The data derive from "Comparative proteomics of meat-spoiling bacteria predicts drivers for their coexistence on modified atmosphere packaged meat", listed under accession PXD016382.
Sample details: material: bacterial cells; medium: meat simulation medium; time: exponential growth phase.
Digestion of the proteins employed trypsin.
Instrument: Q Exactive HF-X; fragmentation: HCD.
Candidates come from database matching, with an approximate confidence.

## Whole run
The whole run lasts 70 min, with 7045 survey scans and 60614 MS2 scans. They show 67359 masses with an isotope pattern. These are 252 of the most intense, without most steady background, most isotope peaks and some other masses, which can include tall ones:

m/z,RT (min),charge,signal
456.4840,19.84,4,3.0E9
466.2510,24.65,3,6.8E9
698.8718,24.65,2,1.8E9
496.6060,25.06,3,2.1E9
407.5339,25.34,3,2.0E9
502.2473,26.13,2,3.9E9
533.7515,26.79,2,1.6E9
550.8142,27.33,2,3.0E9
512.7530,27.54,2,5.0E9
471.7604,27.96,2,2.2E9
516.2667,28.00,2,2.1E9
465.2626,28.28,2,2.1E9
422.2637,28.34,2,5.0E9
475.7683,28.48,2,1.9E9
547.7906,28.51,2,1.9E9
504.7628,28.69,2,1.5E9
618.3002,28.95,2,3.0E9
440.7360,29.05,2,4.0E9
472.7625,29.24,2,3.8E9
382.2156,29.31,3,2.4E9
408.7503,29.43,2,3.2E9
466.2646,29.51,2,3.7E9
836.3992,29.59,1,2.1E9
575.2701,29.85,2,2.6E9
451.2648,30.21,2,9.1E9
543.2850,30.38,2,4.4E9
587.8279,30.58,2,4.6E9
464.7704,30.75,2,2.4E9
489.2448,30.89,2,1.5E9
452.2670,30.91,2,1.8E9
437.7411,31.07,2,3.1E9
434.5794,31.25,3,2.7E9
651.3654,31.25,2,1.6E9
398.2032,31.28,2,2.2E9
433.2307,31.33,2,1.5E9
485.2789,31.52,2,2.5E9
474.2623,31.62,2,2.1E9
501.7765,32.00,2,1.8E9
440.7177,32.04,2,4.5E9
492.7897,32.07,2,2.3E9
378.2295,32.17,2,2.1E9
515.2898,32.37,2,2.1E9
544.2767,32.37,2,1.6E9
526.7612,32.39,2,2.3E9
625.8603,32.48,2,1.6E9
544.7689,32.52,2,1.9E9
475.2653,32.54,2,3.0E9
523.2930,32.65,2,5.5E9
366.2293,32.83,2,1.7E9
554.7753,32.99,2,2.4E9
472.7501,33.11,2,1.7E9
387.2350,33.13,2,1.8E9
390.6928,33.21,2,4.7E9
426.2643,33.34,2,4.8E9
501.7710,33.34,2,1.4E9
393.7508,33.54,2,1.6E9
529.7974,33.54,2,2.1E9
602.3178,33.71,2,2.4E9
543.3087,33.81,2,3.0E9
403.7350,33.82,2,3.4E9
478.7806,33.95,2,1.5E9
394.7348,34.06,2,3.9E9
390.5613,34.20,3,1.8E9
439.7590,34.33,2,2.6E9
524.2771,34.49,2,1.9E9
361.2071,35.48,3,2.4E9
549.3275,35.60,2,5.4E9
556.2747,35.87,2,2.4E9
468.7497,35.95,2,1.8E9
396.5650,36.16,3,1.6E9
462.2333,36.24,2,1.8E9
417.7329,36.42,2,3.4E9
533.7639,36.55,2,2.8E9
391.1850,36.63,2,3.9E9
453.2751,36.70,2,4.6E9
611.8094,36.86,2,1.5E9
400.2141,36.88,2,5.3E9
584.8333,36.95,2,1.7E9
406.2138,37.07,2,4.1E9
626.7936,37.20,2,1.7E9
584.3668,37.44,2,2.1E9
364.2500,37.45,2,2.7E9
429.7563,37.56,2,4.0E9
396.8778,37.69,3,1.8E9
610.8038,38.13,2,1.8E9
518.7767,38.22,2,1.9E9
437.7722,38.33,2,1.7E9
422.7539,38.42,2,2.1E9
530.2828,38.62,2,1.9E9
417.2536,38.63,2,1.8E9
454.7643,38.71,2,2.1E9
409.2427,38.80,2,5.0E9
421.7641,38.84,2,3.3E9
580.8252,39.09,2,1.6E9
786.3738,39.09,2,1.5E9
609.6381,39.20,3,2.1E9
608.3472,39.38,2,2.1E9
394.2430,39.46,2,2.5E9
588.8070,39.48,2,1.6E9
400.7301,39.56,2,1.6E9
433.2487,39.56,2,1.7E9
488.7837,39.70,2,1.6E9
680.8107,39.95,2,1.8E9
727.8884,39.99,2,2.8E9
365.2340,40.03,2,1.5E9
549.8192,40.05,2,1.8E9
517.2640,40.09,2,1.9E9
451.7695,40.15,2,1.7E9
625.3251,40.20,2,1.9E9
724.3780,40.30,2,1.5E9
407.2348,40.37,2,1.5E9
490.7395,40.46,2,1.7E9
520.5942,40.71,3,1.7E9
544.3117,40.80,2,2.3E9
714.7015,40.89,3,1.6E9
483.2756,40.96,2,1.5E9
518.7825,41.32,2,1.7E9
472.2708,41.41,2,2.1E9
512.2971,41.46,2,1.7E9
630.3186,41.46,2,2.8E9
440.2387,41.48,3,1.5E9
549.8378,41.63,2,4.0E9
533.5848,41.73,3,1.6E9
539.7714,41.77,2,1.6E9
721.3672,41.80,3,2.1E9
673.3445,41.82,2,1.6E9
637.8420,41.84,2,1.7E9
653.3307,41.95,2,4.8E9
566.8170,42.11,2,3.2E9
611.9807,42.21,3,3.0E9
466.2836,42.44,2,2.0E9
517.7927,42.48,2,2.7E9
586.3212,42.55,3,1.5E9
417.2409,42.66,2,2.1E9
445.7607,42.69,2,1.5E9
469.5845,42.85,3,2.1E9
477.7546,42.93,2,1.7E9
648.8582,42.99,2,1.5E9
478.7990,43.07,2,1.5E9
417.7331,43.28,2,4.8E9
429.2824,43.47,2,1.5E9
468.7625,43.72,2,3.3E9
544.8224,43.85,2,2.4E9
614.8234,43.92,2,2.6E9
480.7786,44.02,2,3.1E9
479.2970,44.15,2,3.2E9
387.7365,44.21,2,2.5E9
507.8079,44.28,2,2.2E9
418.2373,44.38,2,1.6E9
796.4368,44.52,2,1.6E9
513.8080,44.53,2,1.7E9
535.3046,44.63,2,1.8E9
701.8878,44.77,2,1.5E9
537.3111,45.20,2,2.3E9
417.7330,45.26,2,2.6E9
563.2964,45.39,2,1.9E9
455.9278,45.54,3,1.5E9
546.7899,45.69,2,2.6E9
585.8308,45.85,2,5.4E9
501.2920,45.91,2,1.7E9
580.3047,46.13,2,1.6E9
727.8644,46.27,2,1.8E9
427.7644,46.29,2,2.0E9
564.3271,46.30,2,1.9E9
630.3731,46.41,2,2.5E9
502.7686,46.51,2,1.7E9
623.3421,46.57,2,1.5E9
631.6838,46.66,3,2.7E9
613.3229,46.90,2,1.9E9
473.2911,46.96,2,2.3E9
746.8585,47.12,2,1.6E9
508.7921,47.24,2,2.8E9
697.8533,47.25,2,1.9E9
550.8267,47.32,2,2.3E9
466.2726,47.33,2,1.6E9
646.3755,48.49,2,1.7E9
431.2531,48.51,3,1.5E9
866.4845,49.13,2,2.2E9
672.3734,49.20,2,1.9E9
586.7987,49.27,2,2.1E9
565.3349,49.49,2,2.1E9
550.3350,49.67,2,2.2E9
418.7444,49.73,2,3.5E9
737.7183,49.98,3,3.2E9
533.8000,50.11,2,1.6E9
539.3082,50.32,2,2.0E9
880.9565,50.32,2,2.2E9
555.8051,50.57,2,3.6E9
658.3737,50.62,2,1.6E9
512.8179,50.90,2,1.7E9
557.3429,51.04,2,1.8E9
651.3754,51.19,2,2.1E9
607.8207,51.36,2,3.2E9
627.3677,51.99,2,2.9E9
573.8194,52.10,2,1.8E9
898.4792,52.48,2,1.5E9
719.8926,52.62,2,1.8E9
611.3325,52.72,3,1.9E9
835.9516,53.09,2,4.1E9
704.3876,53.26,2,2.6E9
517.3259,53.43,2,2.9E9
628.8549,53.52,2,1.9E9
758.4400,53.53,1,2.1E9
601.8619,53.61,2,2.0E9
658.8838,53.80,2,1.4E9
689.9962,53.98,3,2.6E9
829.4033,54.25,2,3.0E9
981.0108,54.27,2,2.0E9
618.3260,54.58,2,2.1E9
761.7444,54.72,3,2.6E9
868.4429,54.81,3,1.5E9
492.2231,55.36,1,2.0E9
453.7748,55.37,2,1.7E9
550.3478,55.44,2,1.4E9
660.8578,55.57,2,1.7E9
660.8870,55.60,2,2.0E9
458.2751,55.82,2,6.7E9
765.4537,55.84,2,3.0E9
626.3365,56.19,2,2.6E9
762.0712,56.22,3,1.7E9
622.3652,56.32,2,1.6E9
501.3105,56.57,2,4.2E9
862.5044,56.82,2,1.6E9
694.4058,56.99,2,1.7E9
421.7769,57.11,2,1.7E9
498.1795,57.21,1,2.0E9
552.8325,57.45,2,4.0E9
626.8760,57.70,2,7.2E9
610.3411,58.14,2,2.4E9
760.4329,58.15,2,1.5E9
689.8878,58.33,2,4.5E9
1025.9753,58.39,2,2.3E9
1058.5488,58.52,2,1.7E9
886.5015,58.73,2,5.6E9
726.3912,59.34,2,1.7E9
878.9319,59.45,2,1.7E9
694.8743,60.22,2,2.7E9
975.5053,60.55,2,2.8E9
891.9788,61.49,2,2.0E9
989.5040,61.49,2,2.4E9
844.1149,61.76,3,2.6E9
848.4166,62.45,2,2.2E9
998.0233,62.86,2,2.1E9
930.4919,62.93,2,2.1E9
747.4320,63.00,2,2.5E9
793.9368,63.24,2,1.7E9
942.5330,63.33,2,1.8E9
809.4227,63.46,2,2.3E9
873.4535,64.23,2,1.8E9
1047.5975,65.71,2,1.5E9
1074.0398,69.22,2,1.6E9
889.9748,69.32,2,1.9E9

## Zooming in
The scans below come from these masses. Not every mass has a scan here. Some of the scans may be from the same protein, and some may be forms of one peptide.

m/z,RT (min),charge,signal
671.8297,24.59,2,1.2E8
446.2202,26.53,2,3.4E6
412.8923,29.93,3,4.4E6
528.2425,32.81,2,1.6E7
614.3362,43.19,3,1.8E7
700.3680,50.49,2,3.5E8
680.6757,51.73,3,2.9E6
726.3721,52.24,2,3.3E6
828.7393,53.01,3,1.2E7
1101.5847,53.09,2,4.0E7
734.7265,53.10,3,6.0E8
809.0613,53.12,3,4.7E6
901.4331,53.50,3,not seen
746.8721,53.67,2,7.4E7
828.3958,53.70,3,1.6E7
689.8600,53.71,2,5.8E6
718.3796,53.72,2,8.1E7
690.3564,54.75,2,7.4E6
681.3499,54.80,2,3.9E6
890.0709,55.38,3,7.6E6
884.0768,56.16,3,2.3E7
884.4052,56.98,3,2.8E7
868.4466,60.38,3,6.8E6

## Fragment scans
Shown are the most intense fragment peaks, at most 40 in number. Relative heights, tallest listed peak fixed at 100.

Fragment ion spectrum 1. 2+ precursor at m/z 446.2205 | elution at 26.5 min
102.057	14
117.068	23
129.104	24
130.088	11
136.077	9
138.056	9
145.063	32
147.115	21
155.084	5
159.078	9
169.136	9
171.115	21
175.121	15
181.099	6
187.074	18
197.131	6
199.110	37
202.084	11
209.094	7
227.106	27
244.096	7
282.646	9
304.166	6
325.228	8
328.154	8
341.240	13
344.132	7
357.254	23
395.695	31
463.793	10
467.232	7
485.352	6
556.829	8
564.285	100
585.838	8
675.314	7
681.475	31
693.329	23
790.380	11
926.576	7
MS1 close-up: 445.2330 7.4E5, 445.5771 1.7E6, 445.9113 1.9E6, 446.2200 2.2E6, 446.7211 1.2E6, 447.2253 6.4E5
Annotated peaks: 175.121 (y1), 304.166 (y2), 467.232 (y3), 564.285 (y4), 282.646 (y4++), 693.329 (y5), 790.380 (y6), 395.695 (y6++), 199.110 (b2), 328.154 (b3), 675.314 (y5-H2O), 181.099 (b2-H2O), 171.115 (a2), 209.094 (int(PE-H2O)), 227.106 (int(PE)), 102.057 (Imm-E), 136.077 (Imm-Y)
Shortlist: {"TPEPYER": "firm, 99%"}
Source protein: Glucose-6-phosphate 1-dehydrogenase (zwf, A0A9Q3SY31)

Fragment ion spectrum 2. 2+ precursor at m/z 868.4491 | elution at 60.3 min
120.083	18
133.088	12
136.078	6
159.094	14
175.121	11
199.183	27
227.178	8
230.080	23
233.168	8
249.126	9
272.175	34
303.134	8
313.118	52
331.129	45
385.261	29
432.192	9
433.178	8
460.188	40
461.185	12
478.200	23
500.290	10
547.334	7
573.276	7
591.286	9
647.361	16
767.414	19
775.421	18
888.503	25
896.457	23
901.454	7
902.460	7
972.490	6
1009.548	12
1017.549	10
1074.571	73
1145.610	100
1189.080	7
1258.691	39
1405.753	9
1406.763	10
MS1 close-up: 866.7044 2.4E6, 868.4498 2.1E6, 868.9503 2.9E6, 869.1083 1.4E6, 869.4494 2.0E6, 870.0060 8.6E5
Annotated peaks: 175.121 (y1), 272.175 (y2), 385.261 (y3), 500.290 (y4), 647.361 (y5), 775.421 (y6), 888.503 (y7), 1017.549 (y8), 1074.571 (y9), 1145.610 (y10), 1258.691 (y11), 1405.753 (y12), 230.080 (b2), 331.129 (b3), 478.200 (b4), 591.286 (b5), 313.118 (b3-H2O), 460.188 (b4-H2O), 573.276 (b5-H2O), 303.134 (a3), 249.126 (int(TF)), 120.083 (Imm-F), 1406.763 (y12 iso1)
Shortlist: {"N(+0.98)NTFIAGELQFDLPR": "fair, 70%", "NN(+0.98)TFIAGELQFDLPR": "speculative, 25%"}
The peaks do not settle the modification site.
Source protein: Glucose-6-phosphate 1-dehydrogenase (zwf, A0A9Q3SY31)

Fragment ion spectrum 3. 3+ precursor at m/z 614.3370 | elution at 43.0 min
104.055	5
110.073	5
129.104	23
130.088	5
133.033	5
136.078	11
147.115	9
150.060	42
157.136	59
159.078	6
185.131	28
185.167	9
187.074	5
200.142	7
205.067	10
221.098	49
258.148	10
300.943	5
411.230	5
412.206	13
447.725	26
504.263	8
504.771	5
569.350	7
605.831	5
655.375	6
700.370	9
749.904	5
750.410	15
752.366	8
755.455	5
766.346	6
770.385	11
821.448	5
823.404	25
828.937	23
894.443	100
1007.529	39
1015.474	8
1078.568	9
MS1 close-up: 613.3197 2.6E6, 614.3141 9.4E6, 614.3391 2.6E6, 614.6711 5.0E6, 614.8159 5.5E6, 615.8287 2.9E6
Annotated peaks: 147.115 (y1), 411.230 (y3), 750.410 (y6), 821.448 (y7), 700.370 (y12++), 749.904 (y13++), 828.937 (y15++), 185.131 (b2), 129.104 (y1-H2O), 130.088 (y1-NH3), 157.136 (a2), 258.148 (int(SAV)), 136.078 (Imm-Y)
Shortlist: {"AISAVYTADKAPLETYK": "good, 90%"}
Source protein: Glucose-6-phosphate 1-dehydrogenase (zwf, A0A9Q3SY31)

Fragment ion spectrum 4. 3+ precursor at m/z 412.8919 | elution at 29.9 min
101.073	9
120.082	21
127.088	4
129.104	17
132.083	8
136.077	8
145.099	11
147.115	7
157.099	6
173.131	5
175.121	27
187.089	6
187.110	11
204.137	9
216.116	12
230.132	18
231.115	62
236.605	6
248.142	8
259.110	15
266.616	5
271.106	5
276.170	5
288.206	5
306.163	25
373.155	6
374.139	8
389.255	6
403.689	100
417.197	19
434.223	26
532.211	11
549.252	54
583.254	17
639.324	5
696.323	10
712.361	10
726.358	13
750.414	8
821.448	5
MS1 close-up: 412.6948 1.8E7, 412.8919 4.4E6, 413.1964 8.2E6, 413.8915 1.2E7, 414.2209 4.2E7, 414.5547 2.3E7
Compared with scan 3, this peptide measures about 604.34 Da lighter. Shared peaks include scan 3's y1, y6 and y7.
Annotated peaks: 147.115 (y1), 750.414 (y6), 821.448 (y7), 145.099 (a2), 136.077 (Imm-Y)
Shortlist: {"TADKAPLETYK": "tentative, 55%", "another sequence or form": "tentative, 45%"}
Source protein: Glucose-6-phosphate 1-dehydrogenase (zwf, A0A9Q3SY31), if the peptide is right

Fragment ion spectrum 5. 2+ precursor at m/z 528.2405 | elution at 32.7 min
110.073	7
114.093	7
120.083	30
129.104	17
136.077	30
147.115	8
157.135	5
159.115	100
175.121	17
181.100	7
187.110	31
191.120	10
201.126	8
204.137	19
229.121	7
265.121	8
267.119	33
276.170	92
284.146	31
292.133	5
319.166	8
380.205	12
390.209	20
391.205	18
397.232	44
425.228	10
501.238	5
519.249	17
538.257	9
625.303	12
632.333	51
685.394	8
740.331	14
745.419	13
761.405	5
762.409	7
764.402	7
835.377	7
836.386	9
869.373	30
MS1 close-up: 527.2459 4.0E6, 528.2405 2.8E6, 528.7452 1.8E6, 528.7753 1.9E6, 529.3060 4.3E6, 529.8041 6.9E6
Annotated peaks: 175.121 (y1), 276.170 (y2), 625.303 (y5), 740.331 (y6), 869.373 (y7), 187.110 (b2), 159.115 (a2), 201.126 (int(VE-CO)), 229.121 (int(VE)), 120.083 (Imm-F)
Shortlist: {"SVEDSFN(+0.98)TR": "firm, 98%"}
Source protein: Glucose-6-phosphate 1-dehydrogenase (zwf, A0A9Q3SY31)

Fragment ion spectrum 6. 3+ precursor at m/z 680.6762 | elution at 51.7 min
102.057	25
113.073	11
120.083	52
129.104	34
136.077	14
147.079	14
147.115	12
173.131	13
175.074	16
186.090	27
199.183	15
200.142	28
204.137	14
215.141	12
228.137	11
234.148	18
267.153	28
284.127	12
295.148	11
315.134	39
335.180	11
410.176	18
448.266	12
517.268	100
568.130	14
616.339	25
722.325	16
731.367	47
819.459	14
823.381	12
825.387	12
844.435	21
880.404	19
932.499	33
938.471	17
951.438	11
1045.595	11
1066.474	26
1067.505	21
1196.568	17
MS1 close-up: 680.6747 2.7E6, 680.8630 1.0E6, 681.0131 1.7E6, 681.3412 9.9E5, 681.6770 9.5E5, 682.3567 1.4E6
Annotated peaks: 147.115 (y1), 234.148 (y2), 517.268 (y5), 616.339 (y6), 731.367 (y7), 175.074 (b2), 825.387 (b7), 938.471 (b8), 1067.505 (b9), 1196.568 (b10), 129.104 (y1-H2O), 147.079 (a2), 284.127 (int(PAD)), 102.057 (Imm-E), 120.083 (Imm-F), 136.077 (Imm-Y)
Shortlist: {"SSDFKPYLEELDVPADSK": "firm, 99%"}
Source protein: Glucose-6-phosphate 1-dehydrogenase (zwf, A0A9Q3SY31)

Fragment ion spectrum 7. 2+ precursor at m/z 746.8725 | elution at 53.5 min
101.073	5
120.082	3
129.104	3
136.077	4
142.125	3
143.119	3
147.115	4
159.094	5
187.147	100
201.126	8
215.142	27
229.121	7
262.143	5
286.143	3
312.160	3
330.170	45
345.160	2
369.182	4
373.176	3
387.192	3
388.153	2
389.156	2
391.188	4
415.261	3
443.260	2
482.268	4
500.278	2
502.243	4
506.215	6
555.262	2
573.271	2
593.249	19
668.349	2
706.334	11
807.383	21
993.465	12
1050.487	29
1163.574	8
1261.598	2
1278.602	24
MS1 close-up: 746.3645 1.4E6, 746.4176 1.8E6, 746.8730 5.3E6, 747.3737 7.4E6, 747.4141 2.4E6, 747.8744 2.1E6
Annotated peaks: 147.115 (y1), 262.143 (y2), 391.188 (y3), 506.215 (y4), 593.249 (y5), 706.334 (y6), 807.383 (y7), 993.465 (y8), 1050.487 (y9), 1163.574 (y10), 1278.602 (y11), 215.142 (b2), 330.170 (b3), 443.260 (b4), 500.278 (b5), 129.104 (y1-H2O), 373.176 (y3-H2O), 345.160 (y6-NH3++), 312.160 (b3-H2O), 482.268 (b5-H2O), 668.349 (b6-H2O), 187.147 (a2), 415.261 (a4), 201.126 (int(IS)), 229.121 (int(ID)), 286.143 (int(DLG)), 159.094 (Imm-W)
Shortlist: {"TIDLGWTISDEDK": "firm, 99%"}
Source protein: Glucose-6-phosphate 1-dehydrogenase (zwf, A0A9Q3SY31)

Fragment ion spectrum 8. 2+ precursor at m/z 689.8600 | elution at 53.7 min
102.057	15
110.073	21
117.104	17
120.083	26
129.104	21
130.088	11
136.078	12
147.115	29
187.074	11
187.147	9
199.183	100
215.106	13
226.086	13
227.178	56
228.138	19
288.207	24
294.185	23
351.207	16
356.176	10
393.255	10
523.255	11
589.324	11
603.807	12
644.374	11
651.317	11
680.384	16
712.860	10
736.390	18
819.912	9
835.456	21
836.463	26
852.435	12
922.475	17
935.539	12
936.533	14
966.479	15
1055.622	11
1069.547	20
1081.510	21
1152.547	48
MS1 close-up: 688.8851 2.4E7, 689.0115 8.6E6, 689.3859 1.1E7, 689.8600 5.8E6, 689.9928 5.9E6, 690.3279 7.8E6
Annotated peaks: 147.115 (y1), 294.185 (y2), 393.255 (y3), 680.384 (y5), 852.435 (y7), 966.479 (y8), 1081.510 (y9), 1152.547 (y10), 227.178 (b2), 129.104 (y1-H2O), 130.088 (y1-NH3), 199.183 (a2), 187.074 (int(AD)), 120.083 (Imm-F)
Shortlist: {"LLADNGDTWVFK": "firm, 99%"}
Source protein: Glucose-6-phosphate 1-dehydrogenase (zwf, A0A9Q3SY31)
Looks chimeric with: ENGEDVFAHFSAIQGDGFK, 3+, precursor 689.99. Ions: 351.207 (y3), 523.255 (y5), 651.317 (y6), 922.475 (y9), 1069.547 (y10)

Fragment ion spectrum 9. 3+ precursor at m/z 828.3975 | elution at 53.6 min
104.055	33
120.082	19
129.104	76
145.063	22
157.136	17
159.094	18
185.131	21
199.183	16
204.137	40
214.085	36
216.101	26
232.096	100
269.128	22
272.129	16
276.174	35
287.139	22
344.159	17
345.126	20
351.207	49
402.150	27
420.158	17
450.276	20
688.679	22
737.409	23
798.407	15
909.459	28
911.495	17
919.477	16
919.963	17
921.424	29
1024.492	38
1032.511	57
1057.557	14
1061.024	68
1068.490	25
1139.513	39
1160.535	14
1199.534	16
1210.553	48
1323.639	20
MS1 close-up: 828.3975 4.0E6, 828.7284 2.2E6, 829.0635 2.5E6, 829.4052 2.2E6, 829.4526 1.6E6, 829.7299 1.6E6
Annotated peaks: 204.137 (y2), 351.207 (y3), 450.276 (y4), 737.409 (y6), 909.459 (y8), 1024.492 (y9), 1139.513 (y10), 1210.553 (y11), 1323.639 (y12), 1032.511 (y19++), 1061.024 (y20++), 145.063 (b2), 232.096 (b3), 420.158 (b5), 1160.535 (b12), 214.085 (b3-H2O), 345.126 (b4-H2O), 402.150 (b5-H2O), 157.136 (int(LA-CO)), 185.131 (int(LA)), 276.174 (int(FK)), 104.055 (Imm-M), 120.082 (Imm-F), 159.094 (Imm-W)
Shortlist: {"SGSMGPEASDKLLADN(+0.98)GDTWVFKG": "firm, 99%"}
Source protein: Glucose-6-phosphate 1-dehydrogenase (zwf, A0A9Q3SY31)

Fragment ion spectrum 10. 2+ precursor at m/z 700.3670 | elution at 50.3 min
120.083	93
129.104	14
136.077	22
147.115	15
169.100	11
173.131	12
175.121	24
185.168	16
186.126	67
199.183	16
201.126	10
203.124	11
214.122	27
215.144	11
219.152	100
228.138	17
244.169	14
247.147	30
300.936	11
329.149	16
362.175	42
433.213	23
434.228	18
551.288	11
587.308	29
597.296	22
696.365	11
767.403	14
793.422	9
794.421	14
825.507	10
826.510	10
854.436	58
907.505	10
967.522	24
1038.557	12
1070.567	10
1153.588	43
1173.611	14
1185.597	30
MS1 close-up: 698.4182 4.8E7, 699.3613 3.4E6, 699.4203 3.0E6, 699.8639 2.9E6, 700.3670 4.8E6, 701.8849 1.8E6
Annotated peaks: 147.115 (y1), 434.228 (y4), 597.296 (y5), 696.365 (y6), 767.403 (y7), 854.436 (y8), 967.522 (y9), 1038.557 (y10), 1153.588 (y11), 247.147 (b2), 362.175 (b3), 433.213 (b4), 129.104 (y1-H2O), 219.152 (a2), 173.131 (int(IS-CO)), 201.126 (int(IS)), 120.083 (Imm-F), 136.077 (Imm-Y)
Shortlist: {"FVDAISAVYTADK": "firm, 99%"}
Source protein: Glucose-6-phosphate 1-dehydrogenase (zwf, A0A9Q3SY31)

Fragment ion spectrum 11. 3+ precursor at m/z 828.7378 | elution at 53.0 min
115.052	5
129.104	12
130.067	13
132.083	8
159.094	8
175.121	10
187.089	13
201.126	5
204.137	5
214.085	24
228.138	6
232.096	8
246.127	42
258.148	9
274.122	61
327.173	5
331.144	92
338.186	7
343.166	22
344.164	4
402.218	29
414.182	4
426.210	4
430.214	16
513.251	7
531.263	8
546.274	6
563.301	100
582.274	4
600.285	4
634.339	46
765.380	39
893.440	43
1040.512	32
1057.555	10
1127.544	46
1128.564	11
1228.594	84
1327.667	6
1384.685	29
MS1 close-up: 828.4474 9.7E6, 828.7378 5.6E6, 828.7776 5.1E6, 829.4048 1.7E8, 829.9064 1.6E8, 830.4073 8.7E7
Annotated peaks: nothing assigned
Shortlist: unidentified

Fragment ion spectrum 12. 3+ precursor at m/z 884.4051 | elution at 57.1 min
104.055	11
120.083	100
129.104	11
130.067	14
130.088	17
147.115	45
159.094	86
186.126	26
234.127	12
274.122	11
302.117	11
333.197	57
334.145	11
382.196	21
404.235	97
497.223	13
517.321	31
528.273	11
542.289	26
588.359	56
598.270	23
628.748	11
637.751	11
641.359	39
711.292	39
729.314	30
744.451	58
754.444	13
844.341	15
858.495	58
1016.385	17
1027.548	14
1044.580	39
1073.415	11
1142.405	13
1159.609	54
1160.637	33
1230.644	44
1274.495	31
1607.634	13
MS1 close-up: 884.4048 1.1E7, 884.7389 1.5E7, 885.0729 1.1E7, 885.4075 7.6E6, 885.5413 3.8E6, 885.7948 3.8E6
Annotated peaks: 147.115 (y1), 333.197 (y2), 404.235 (y3), 517.321 (y4), 588.359 (y5), 744.451 (y7), 858.495 (y8), 1044.580 (y9), 1159.609 (y10), 1230.644 (y11), 382.196 (b3), 497.223 (b4), 598.270 (b5), 729.314 (b6), 844.341 (b7), 1016.385 (b9), 1073.415 (b10), 1274.495 (b12), 637.751 (b12++), 711.292 (b13++), 1607.634 (b15), 129.104 (y1-H2O), 130.088 (y1-NH3), 1027.548 (y9-NH3), 628.748 (b12-H2O++), 274.122 (int(DW-CO)), 302.117 (int(DW)), 334.145 (int(FAD)), 104.055 (Imm-M), 120.083 (Imm-F), 159.094 (Imm-W)
Shortlist: {"MIHDTMN(+0.98)GDGSNFADWNGVAIAWK": "firm, 98%"}
Source protein: Glucose-6-phosphate 1-dehydrogenase (zwf, A0A9Q3SY31)

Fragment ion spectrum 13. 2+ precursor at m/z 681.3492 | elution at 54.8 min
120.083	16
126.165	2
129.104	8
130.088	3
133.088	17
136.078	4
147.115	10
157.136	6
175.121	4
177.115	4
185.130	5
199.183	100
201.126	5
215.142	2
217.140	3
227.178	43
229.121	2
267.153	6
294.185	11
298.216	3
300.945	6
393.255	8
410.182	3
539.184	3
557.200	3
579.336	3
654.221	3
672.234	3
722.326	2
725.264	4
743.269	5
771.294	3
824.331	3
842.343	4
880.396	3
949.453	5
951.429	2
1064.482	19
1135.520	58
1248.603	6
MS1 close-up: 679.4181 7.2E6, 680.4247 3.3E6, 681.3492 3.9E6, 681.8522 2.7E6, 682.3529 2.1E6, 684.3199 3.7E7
Against scan 8, the neutral mass is about 17.02 Da lighter. The peaks in common include that scan's b2, y1, y2 and y3. Shifted by that mass: scan 8's y8 to 949.453, y9 to 1064.482, y10 to 1135.520.
Annotated peaks: 147.115 (y1), 294.185 (y2), 393.255 (y3), 579.336 (y4), 949.453 (y8), 1064.482 (y9), 1135.520 (y10), 1248.603 (y11), 227.178 (b2), 298.216 (b3), 129.104 (y1-H2O), 130.088 (y1-NH3), 951.429 (b9-H2O), 199.183 (a2), 157.136 (int(LA-CO)), 185.130 (int(LA)), 120.083 (Imm-F)
Shortlist: {"LLADN(-17.03)GDTWVFK": "fair, 70%", "another sequence or form": "speculative, 30%"}
Source protein: Glucose-6-phosphate 1-dehydrogenase (zwf, A0A9Q3SY31), if the peptide is right

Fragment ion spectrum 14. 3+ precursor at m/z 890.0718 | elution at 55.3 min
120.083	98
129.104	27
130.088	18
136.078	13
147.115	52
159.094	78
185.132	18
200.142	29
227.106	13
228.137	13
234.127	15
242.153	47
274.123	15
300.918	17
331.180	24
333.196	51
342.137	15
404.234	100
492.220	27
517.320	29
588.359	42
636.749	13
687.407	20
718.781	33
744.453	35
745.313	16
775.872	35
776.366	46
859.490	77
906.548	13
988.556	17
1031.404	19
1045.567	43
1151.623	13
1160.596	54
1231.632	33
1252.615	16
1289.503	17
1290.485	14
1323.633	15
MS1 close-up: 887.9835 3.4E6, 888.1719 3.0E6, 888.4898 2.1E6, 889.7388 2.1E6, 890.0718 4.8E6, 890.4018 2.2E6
Annotated peaks: 147.115 (y1), 333.196 (y2), 404.234 (y3), 517.320 (y4), 588.359 (y5), 744.453 (y7), 859.490 (y8), 1045.567 (y9), 1160.596 (y10), 1231.632 (y11), 745.313 (b6), 1031.404 (b9), 1289.503 (b12), 718.781 (b13++), 129.104 (y1-H2O), 130.088 (y1-NH3), 636.749 (b12-NH3++), 185.132 (int(AI)), 228.137 (int(GVA)), 120.083 (Imm-F), 159.094 (Imm-W)
Shortlist: {"MIHDTM(+15.99)NGDGSNFADWN(+0.98)GVAIAWK isolated at M+1": "good, 90%"}
Source protein: Glucose-6-phosphate 1-dehydrogenase (zwf, A0A9Q3SY31)

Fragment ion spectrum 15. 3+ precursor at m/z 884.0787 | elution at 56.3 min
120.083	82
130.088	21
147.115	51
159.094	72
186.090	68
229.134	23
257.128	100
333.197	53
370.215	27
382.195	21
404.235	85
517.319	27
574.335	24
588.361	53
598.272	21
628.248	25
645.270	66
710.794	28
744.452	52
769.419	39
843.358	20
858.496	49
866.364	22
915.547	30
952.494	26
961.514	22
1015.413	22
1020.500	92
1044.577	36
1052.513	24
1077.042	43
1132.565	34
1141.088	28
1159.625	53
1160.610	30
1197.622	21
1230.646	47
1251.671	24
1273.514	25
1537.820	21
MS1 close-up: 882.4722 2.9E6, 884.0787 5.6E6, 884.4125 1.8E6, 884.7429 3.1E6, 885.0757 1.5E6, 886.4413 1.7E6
Compared with scan 12, this peptide measures about 0.98 Da lighter. The peaks in common include scan 12's y2, y3, y4, y5, y7, y8, y9 and y11. Shifted by that mass, divided by the ion's charge: scan 12's b7 to 843.358, b9 to 1015.413, b12 to 1273.514, b13++ to 710.794.
Annotated peaks: 147.115 (y1), 333.197 (y2), 404.235 (y3), 517.319 (y4), 588.361 (y5), 744.452 (y7), 858.496 (y8), 1044.577 (y9), 1230.646 (y11), 382.195 (b3), 598.272 (b5), 843.358 (b7), 1015.413 (b9), 1273.514 (b12), 710.794 (b13++), 130.088 (y1-NH3), 628.248 (b12-H2O++), 120.083 (Imm-F), 159.094 (Imm-W)
Shortlist: {"MIHDTMNGDGSNFADWNGVAIAWK": "firm, 99%"}
Source protein: Glucose-6-phosphate 1-dehydrogenase (zwf, A0A9Q3SY31)

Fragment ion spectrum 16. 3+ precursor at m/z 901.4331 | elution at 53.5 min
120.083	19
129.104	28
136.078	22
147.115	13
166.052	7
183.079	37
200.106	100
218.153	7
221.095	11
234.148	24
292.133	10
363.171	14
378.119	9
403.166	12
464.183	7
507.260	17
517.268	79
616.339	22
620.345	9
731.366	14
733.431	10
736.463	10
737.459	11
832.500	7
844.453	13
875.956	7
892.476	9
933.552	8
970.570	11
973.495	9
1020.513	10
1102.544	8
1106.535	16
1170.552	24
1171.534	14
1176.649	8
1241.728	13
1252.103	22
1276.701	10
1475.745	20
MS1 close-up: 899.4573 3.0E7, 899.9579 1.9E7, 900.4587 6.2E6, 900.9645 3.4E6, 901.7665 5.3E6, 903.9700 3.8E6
Compared with scan 6, this peptide measures about 662.27 Da heavier. Recurring here: that scan's y1, y2, y5, y6 and y7.
Annotated peaks: 147.115 (y1), 234.148 (y2), 517.268 (y5), 616.339 (y6), 731.366 (y7), 844.453 (y8), 973.495 (y9), 1102.544 (y10), 1475.745 (y13), 875.956 (y15++), 1020.513 (y18++), 1106.535 (y20++), 1170.552 (y22++), 1252.103 (y23++), 200.106 (b2), 363.171 (b3), 129.104 (y1-H2O), 183.079 (b2-NH3), 403.166 (b4-NH3), 221.095 (int(YG)), 292.133 (int(QY)), 120.083 (Imm-F), 136.078 (Imm-Y)
Shortlist: {"AQYGAGDSSDFKPYLEELDVPADSK": "firm, 99%"}
Source protein: Glucose-6-phosphate 1-dehydrogenase (zwf, A0A9Q3SY31)

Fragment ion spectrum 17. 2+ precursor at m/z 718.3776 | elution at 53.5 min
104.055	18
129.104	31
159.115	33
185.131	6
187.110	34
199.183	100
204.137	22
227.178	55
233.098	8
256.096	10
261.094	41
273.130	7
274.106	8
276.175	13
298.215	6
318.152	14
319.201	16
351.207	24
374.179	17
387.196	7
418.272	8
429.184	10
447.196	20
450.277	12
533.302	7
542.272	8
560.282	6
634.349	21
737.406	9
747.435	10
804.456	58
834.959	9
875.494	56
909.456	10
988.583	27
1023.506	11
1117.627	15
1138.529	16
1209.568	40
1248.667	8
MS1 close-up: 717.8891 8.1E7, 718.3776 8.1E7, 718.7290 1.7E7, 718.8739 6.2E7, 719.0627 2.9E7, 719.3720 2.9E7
Relative to scan 8, the neutral mass is about 57.04 Da heavier. The peaks in common include that scan's b2. Shifted by that mass: scan 8's y5 to 737.406 (y6 here), y7 to 909.456 (y8 here), y8 to 1023.506 (y9 here), y9 to 1138.529 (y10 here), y10 to 1209.568 (y11 here).
Annotated peaks: 204.137 (y2), 351.207 (y3), 450.277 (y4), 737.406 (y6), 909.456 (y8), 1023.506 (y9), 1138.529 (y10), 1209.568 (y11), 227.178 (b2), 298.215 (b3), 187.110 (y2-NH3), 199.183 (a2), 185.131 (int(LA)), 256.096 (int(GDT-H2O)), 274.106 (int(GDT)), 276.175 (int(FK))
Shortlist: {"LLADNGDTWVFKG": "firm, 99%"}
Source protein: Glucose-6-phosphate 1-dehydrogenase (zwf, A0A9Q3SY31)
Looks chimeric with: SVMELAGITDVTAK, 2+, precursor 717.89. Ions: 318.152 (b3), 319.201 (y3), 418.272 (y4), 447.196 (b4), 533.302 (y5), 560.282 (b5), 634.349 (y6), 747.435 (y7), 804.456 (y8), 875.494 (y9), 988.583 (y10), 1117.627 (y11), 1248.667 (y12)

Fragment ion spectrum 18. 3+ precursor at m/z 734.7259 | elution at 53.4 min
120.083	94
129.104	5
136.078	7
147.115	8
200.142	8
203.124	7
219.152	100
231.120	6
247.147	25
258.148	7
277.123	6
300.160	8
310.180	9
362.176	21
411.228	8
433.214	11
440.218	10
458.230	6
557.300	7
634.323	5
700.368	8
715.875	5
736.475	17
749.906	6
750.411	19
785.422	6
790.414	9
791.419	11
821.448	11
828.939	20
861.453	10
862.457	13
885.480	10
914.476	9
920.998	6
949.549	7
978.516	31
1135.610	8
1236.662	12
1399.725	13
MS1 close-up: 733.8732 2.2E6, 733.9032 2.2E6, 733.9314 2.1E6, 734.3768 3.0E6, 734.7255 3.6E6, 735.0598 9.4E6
Relative to scan 3, the neutral mass is about 361.17 Da heavier. Shared peaks include scan 3's y1, y3, y6, y7, y12++, y13++ and y15++.
Annotated peaks: 147.115 (y1), 310.180 (y2), 411.228 (y3), 750.411 (y6), 821.448 (y7), 949.549 (y8), 1135.610 (y10), 1236.662 (y11), 1399.725 (y12), 700.368 (y12++), 749.906 (y13++), 785.422 (y14++), 828.939 (y15++), 885.480 (y16++), 920.998 (y17++), 978.516 (y18++), 247.147 (b2), 362.176 (b3), 433.214 (b4), 129.104 (y1-H2O), 219.152 (a2), 200.142 (int(KA)), 258.148 (int(SAV)), 300.160 (int(DAI)), 120.083 (Imm-F), 136.078 (Imm-Y)
Shortlist: {"FVDAISAVYTADKAPLETYK": "firm, 99%"}
Source protein: Glucose-6-phosphate 1-dehydrogenase (zwf, A0A9Q3SY31)

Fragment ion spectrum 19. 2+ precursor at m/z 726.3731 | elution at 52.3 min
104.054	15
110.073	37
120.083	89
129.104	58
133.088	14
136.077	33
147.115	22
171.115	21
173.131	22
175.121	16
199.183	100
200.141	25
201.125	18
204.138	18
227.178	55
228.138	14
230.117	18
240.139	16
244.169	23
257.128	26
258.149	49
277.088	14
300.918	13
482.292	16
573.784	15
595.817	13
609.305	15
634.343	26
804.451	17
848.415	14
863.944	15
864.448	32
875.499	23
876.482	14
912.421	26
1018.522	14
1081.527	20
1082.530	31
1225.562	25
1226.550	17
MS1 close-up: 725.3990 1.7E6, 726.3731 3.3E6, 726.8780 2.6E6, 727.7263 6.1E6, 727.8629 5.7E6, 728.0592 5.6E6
Annotated peaks: nothing assigned
Shortlist: unidentified

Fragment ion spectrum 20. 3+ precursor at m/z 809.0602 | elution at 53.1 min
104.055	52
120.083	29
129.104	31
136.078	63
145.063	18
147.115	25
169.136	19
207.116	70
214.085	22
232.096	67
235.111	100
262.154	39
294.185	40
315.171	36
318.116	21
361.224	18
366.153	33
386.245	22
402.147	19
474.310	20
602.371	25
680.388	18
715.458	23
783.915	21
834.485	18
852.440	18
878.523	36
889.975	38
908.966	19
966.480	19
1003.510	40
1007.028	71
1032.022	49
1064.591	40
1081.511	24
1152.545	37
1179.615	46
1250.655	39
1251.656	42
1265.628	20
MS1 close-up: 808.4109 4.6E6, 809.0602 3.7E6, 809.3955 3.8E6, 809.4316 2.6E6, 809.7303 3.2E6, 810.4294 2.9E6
Compared with scan 8, this peptide measures about 1046.45 Da heavier. Recurring here: that scan's y1, y2, y5, y7, y8, y9 and y10.
Annotated peaks: 147.115 (y1), 294.185 (y2), 680.388 (y5), 852.440 (y7), 966.480 (y8), 1081.511 (y9), 1152.545 (y10), 1265.628 (y11), 1003.510 (y18++), 1032.022 (y19++), 145.063 (b2), 232.096 (b3), 129.104 (y1-H2O), 214.085 (b3-H2O), 402.147 (b5-H2O), 104.055 (Imm-M), 120.083 (Imm-F)
Shortlist: {"SGSMGPEASDKLLADNGDTWVFK": "firm, 99%"}
Source protein: Glucose-6-phosphate 1-dehydrogenase (zwf, A0A9Q3SY31)
Looks chimeric with: AYMADGEYLQLVSR, 2+, precursor 808.40. Ions: 235.111 (b2), 262.154 (y2), 361.224 (y3), 366.153 (b3), 474.310 (y4), 602.371 (y5), 715.458 (y6), 878.523 (y7), 1064.591 (y9), 1179.615 (y10), 1250.655 (y11)

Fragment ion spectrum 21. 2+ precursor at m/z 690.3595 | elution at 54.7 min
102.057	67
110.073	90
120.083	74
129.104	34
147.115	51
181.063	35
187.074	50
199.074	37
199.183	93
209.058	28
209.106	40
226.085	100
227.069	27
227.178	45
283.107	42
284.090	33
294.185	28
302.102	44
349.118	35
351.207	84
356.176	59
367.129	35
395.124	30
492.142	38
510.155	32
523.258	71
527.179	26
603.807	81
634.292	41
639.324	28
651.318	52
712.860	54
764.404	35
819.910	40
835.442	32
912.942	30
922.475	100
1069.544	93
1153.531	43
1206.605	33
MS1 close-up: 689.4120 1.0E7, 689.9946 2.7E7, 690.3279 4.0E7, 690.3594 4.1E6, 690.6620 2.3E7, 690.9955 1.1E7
Annotated peaks: nothing assigned
Shortlist: not identified

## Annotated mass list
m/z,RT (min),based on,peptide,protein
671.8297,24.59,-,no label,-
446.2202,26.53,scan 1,TPEPYER,zwf
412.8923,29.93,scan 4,TADKAPLETYK (uncertain),"zwf, if the peptide is right"
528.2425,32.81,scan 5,SVEDSFN(+0.98)TR,zwf
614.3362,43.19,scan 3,AISAVYTADKAPLETYK,zwf
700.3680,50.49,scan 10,FVDAISAVYTADK,zwf
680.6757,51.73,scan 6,SSDFKPYLEELDVPADSK,zwf
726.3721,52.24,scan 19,no label,-
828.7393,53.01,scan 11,no label,-
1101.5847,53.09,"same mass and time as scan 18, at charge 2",FVDAISAVYTADKAPLETYK,zwf
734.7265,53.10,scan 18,FVDAISAVYTADKAPLETYK,zwf
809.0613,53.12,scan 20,SGSMGPEASDKLLADNGDTWVFK,zwf
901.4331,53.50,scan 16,AQYGAGDSSDFKPYLEELDVPADSK,zwf
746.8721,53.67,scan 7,TIDLGWTISDEDK,zwf
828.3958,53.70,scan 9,SGSMGPEASDKLLADN(+0.98)GDTWVFKG,zwf
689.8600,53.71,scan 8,LLADNGDTWVFK,zwf
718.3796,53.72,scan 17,LLADNGDTWVFKG,zwf
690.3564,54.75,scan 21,no label,-
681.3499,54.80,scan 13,LLADN(-17.03)GDTWVFK (uncertain),"zwf, if the peptide is right"
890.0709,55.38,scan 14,MIHDTM(+15.99)NGDGSNFADWN(+0.98)GVAIAWK isolated at M+1,zwf
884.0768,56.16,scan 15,MIHDTMNGDGSNFADWNGVAIAWK,zwf
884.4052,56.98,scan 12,MIHDTMN(+0.98)GDGSNFADWNGVAIAWK,zwf
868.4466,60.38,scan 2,N(+0.98)NTFIAGELQFDLPR (site uncertain),zwf

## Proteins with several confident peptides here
- Scans 1, 2, 3, 5, 6, 7, 8, 9, 10, 12, 14, 15, 16, 17, 18 and 20: 14 peptides of Glucose-6-phosphate 1-dehydrogenase (zwf, A0A9Q3SY31). These scans cover residues 288-327, 388-409 and 412-486 of its 486 residues. Scans 4 and 13 may belong here too.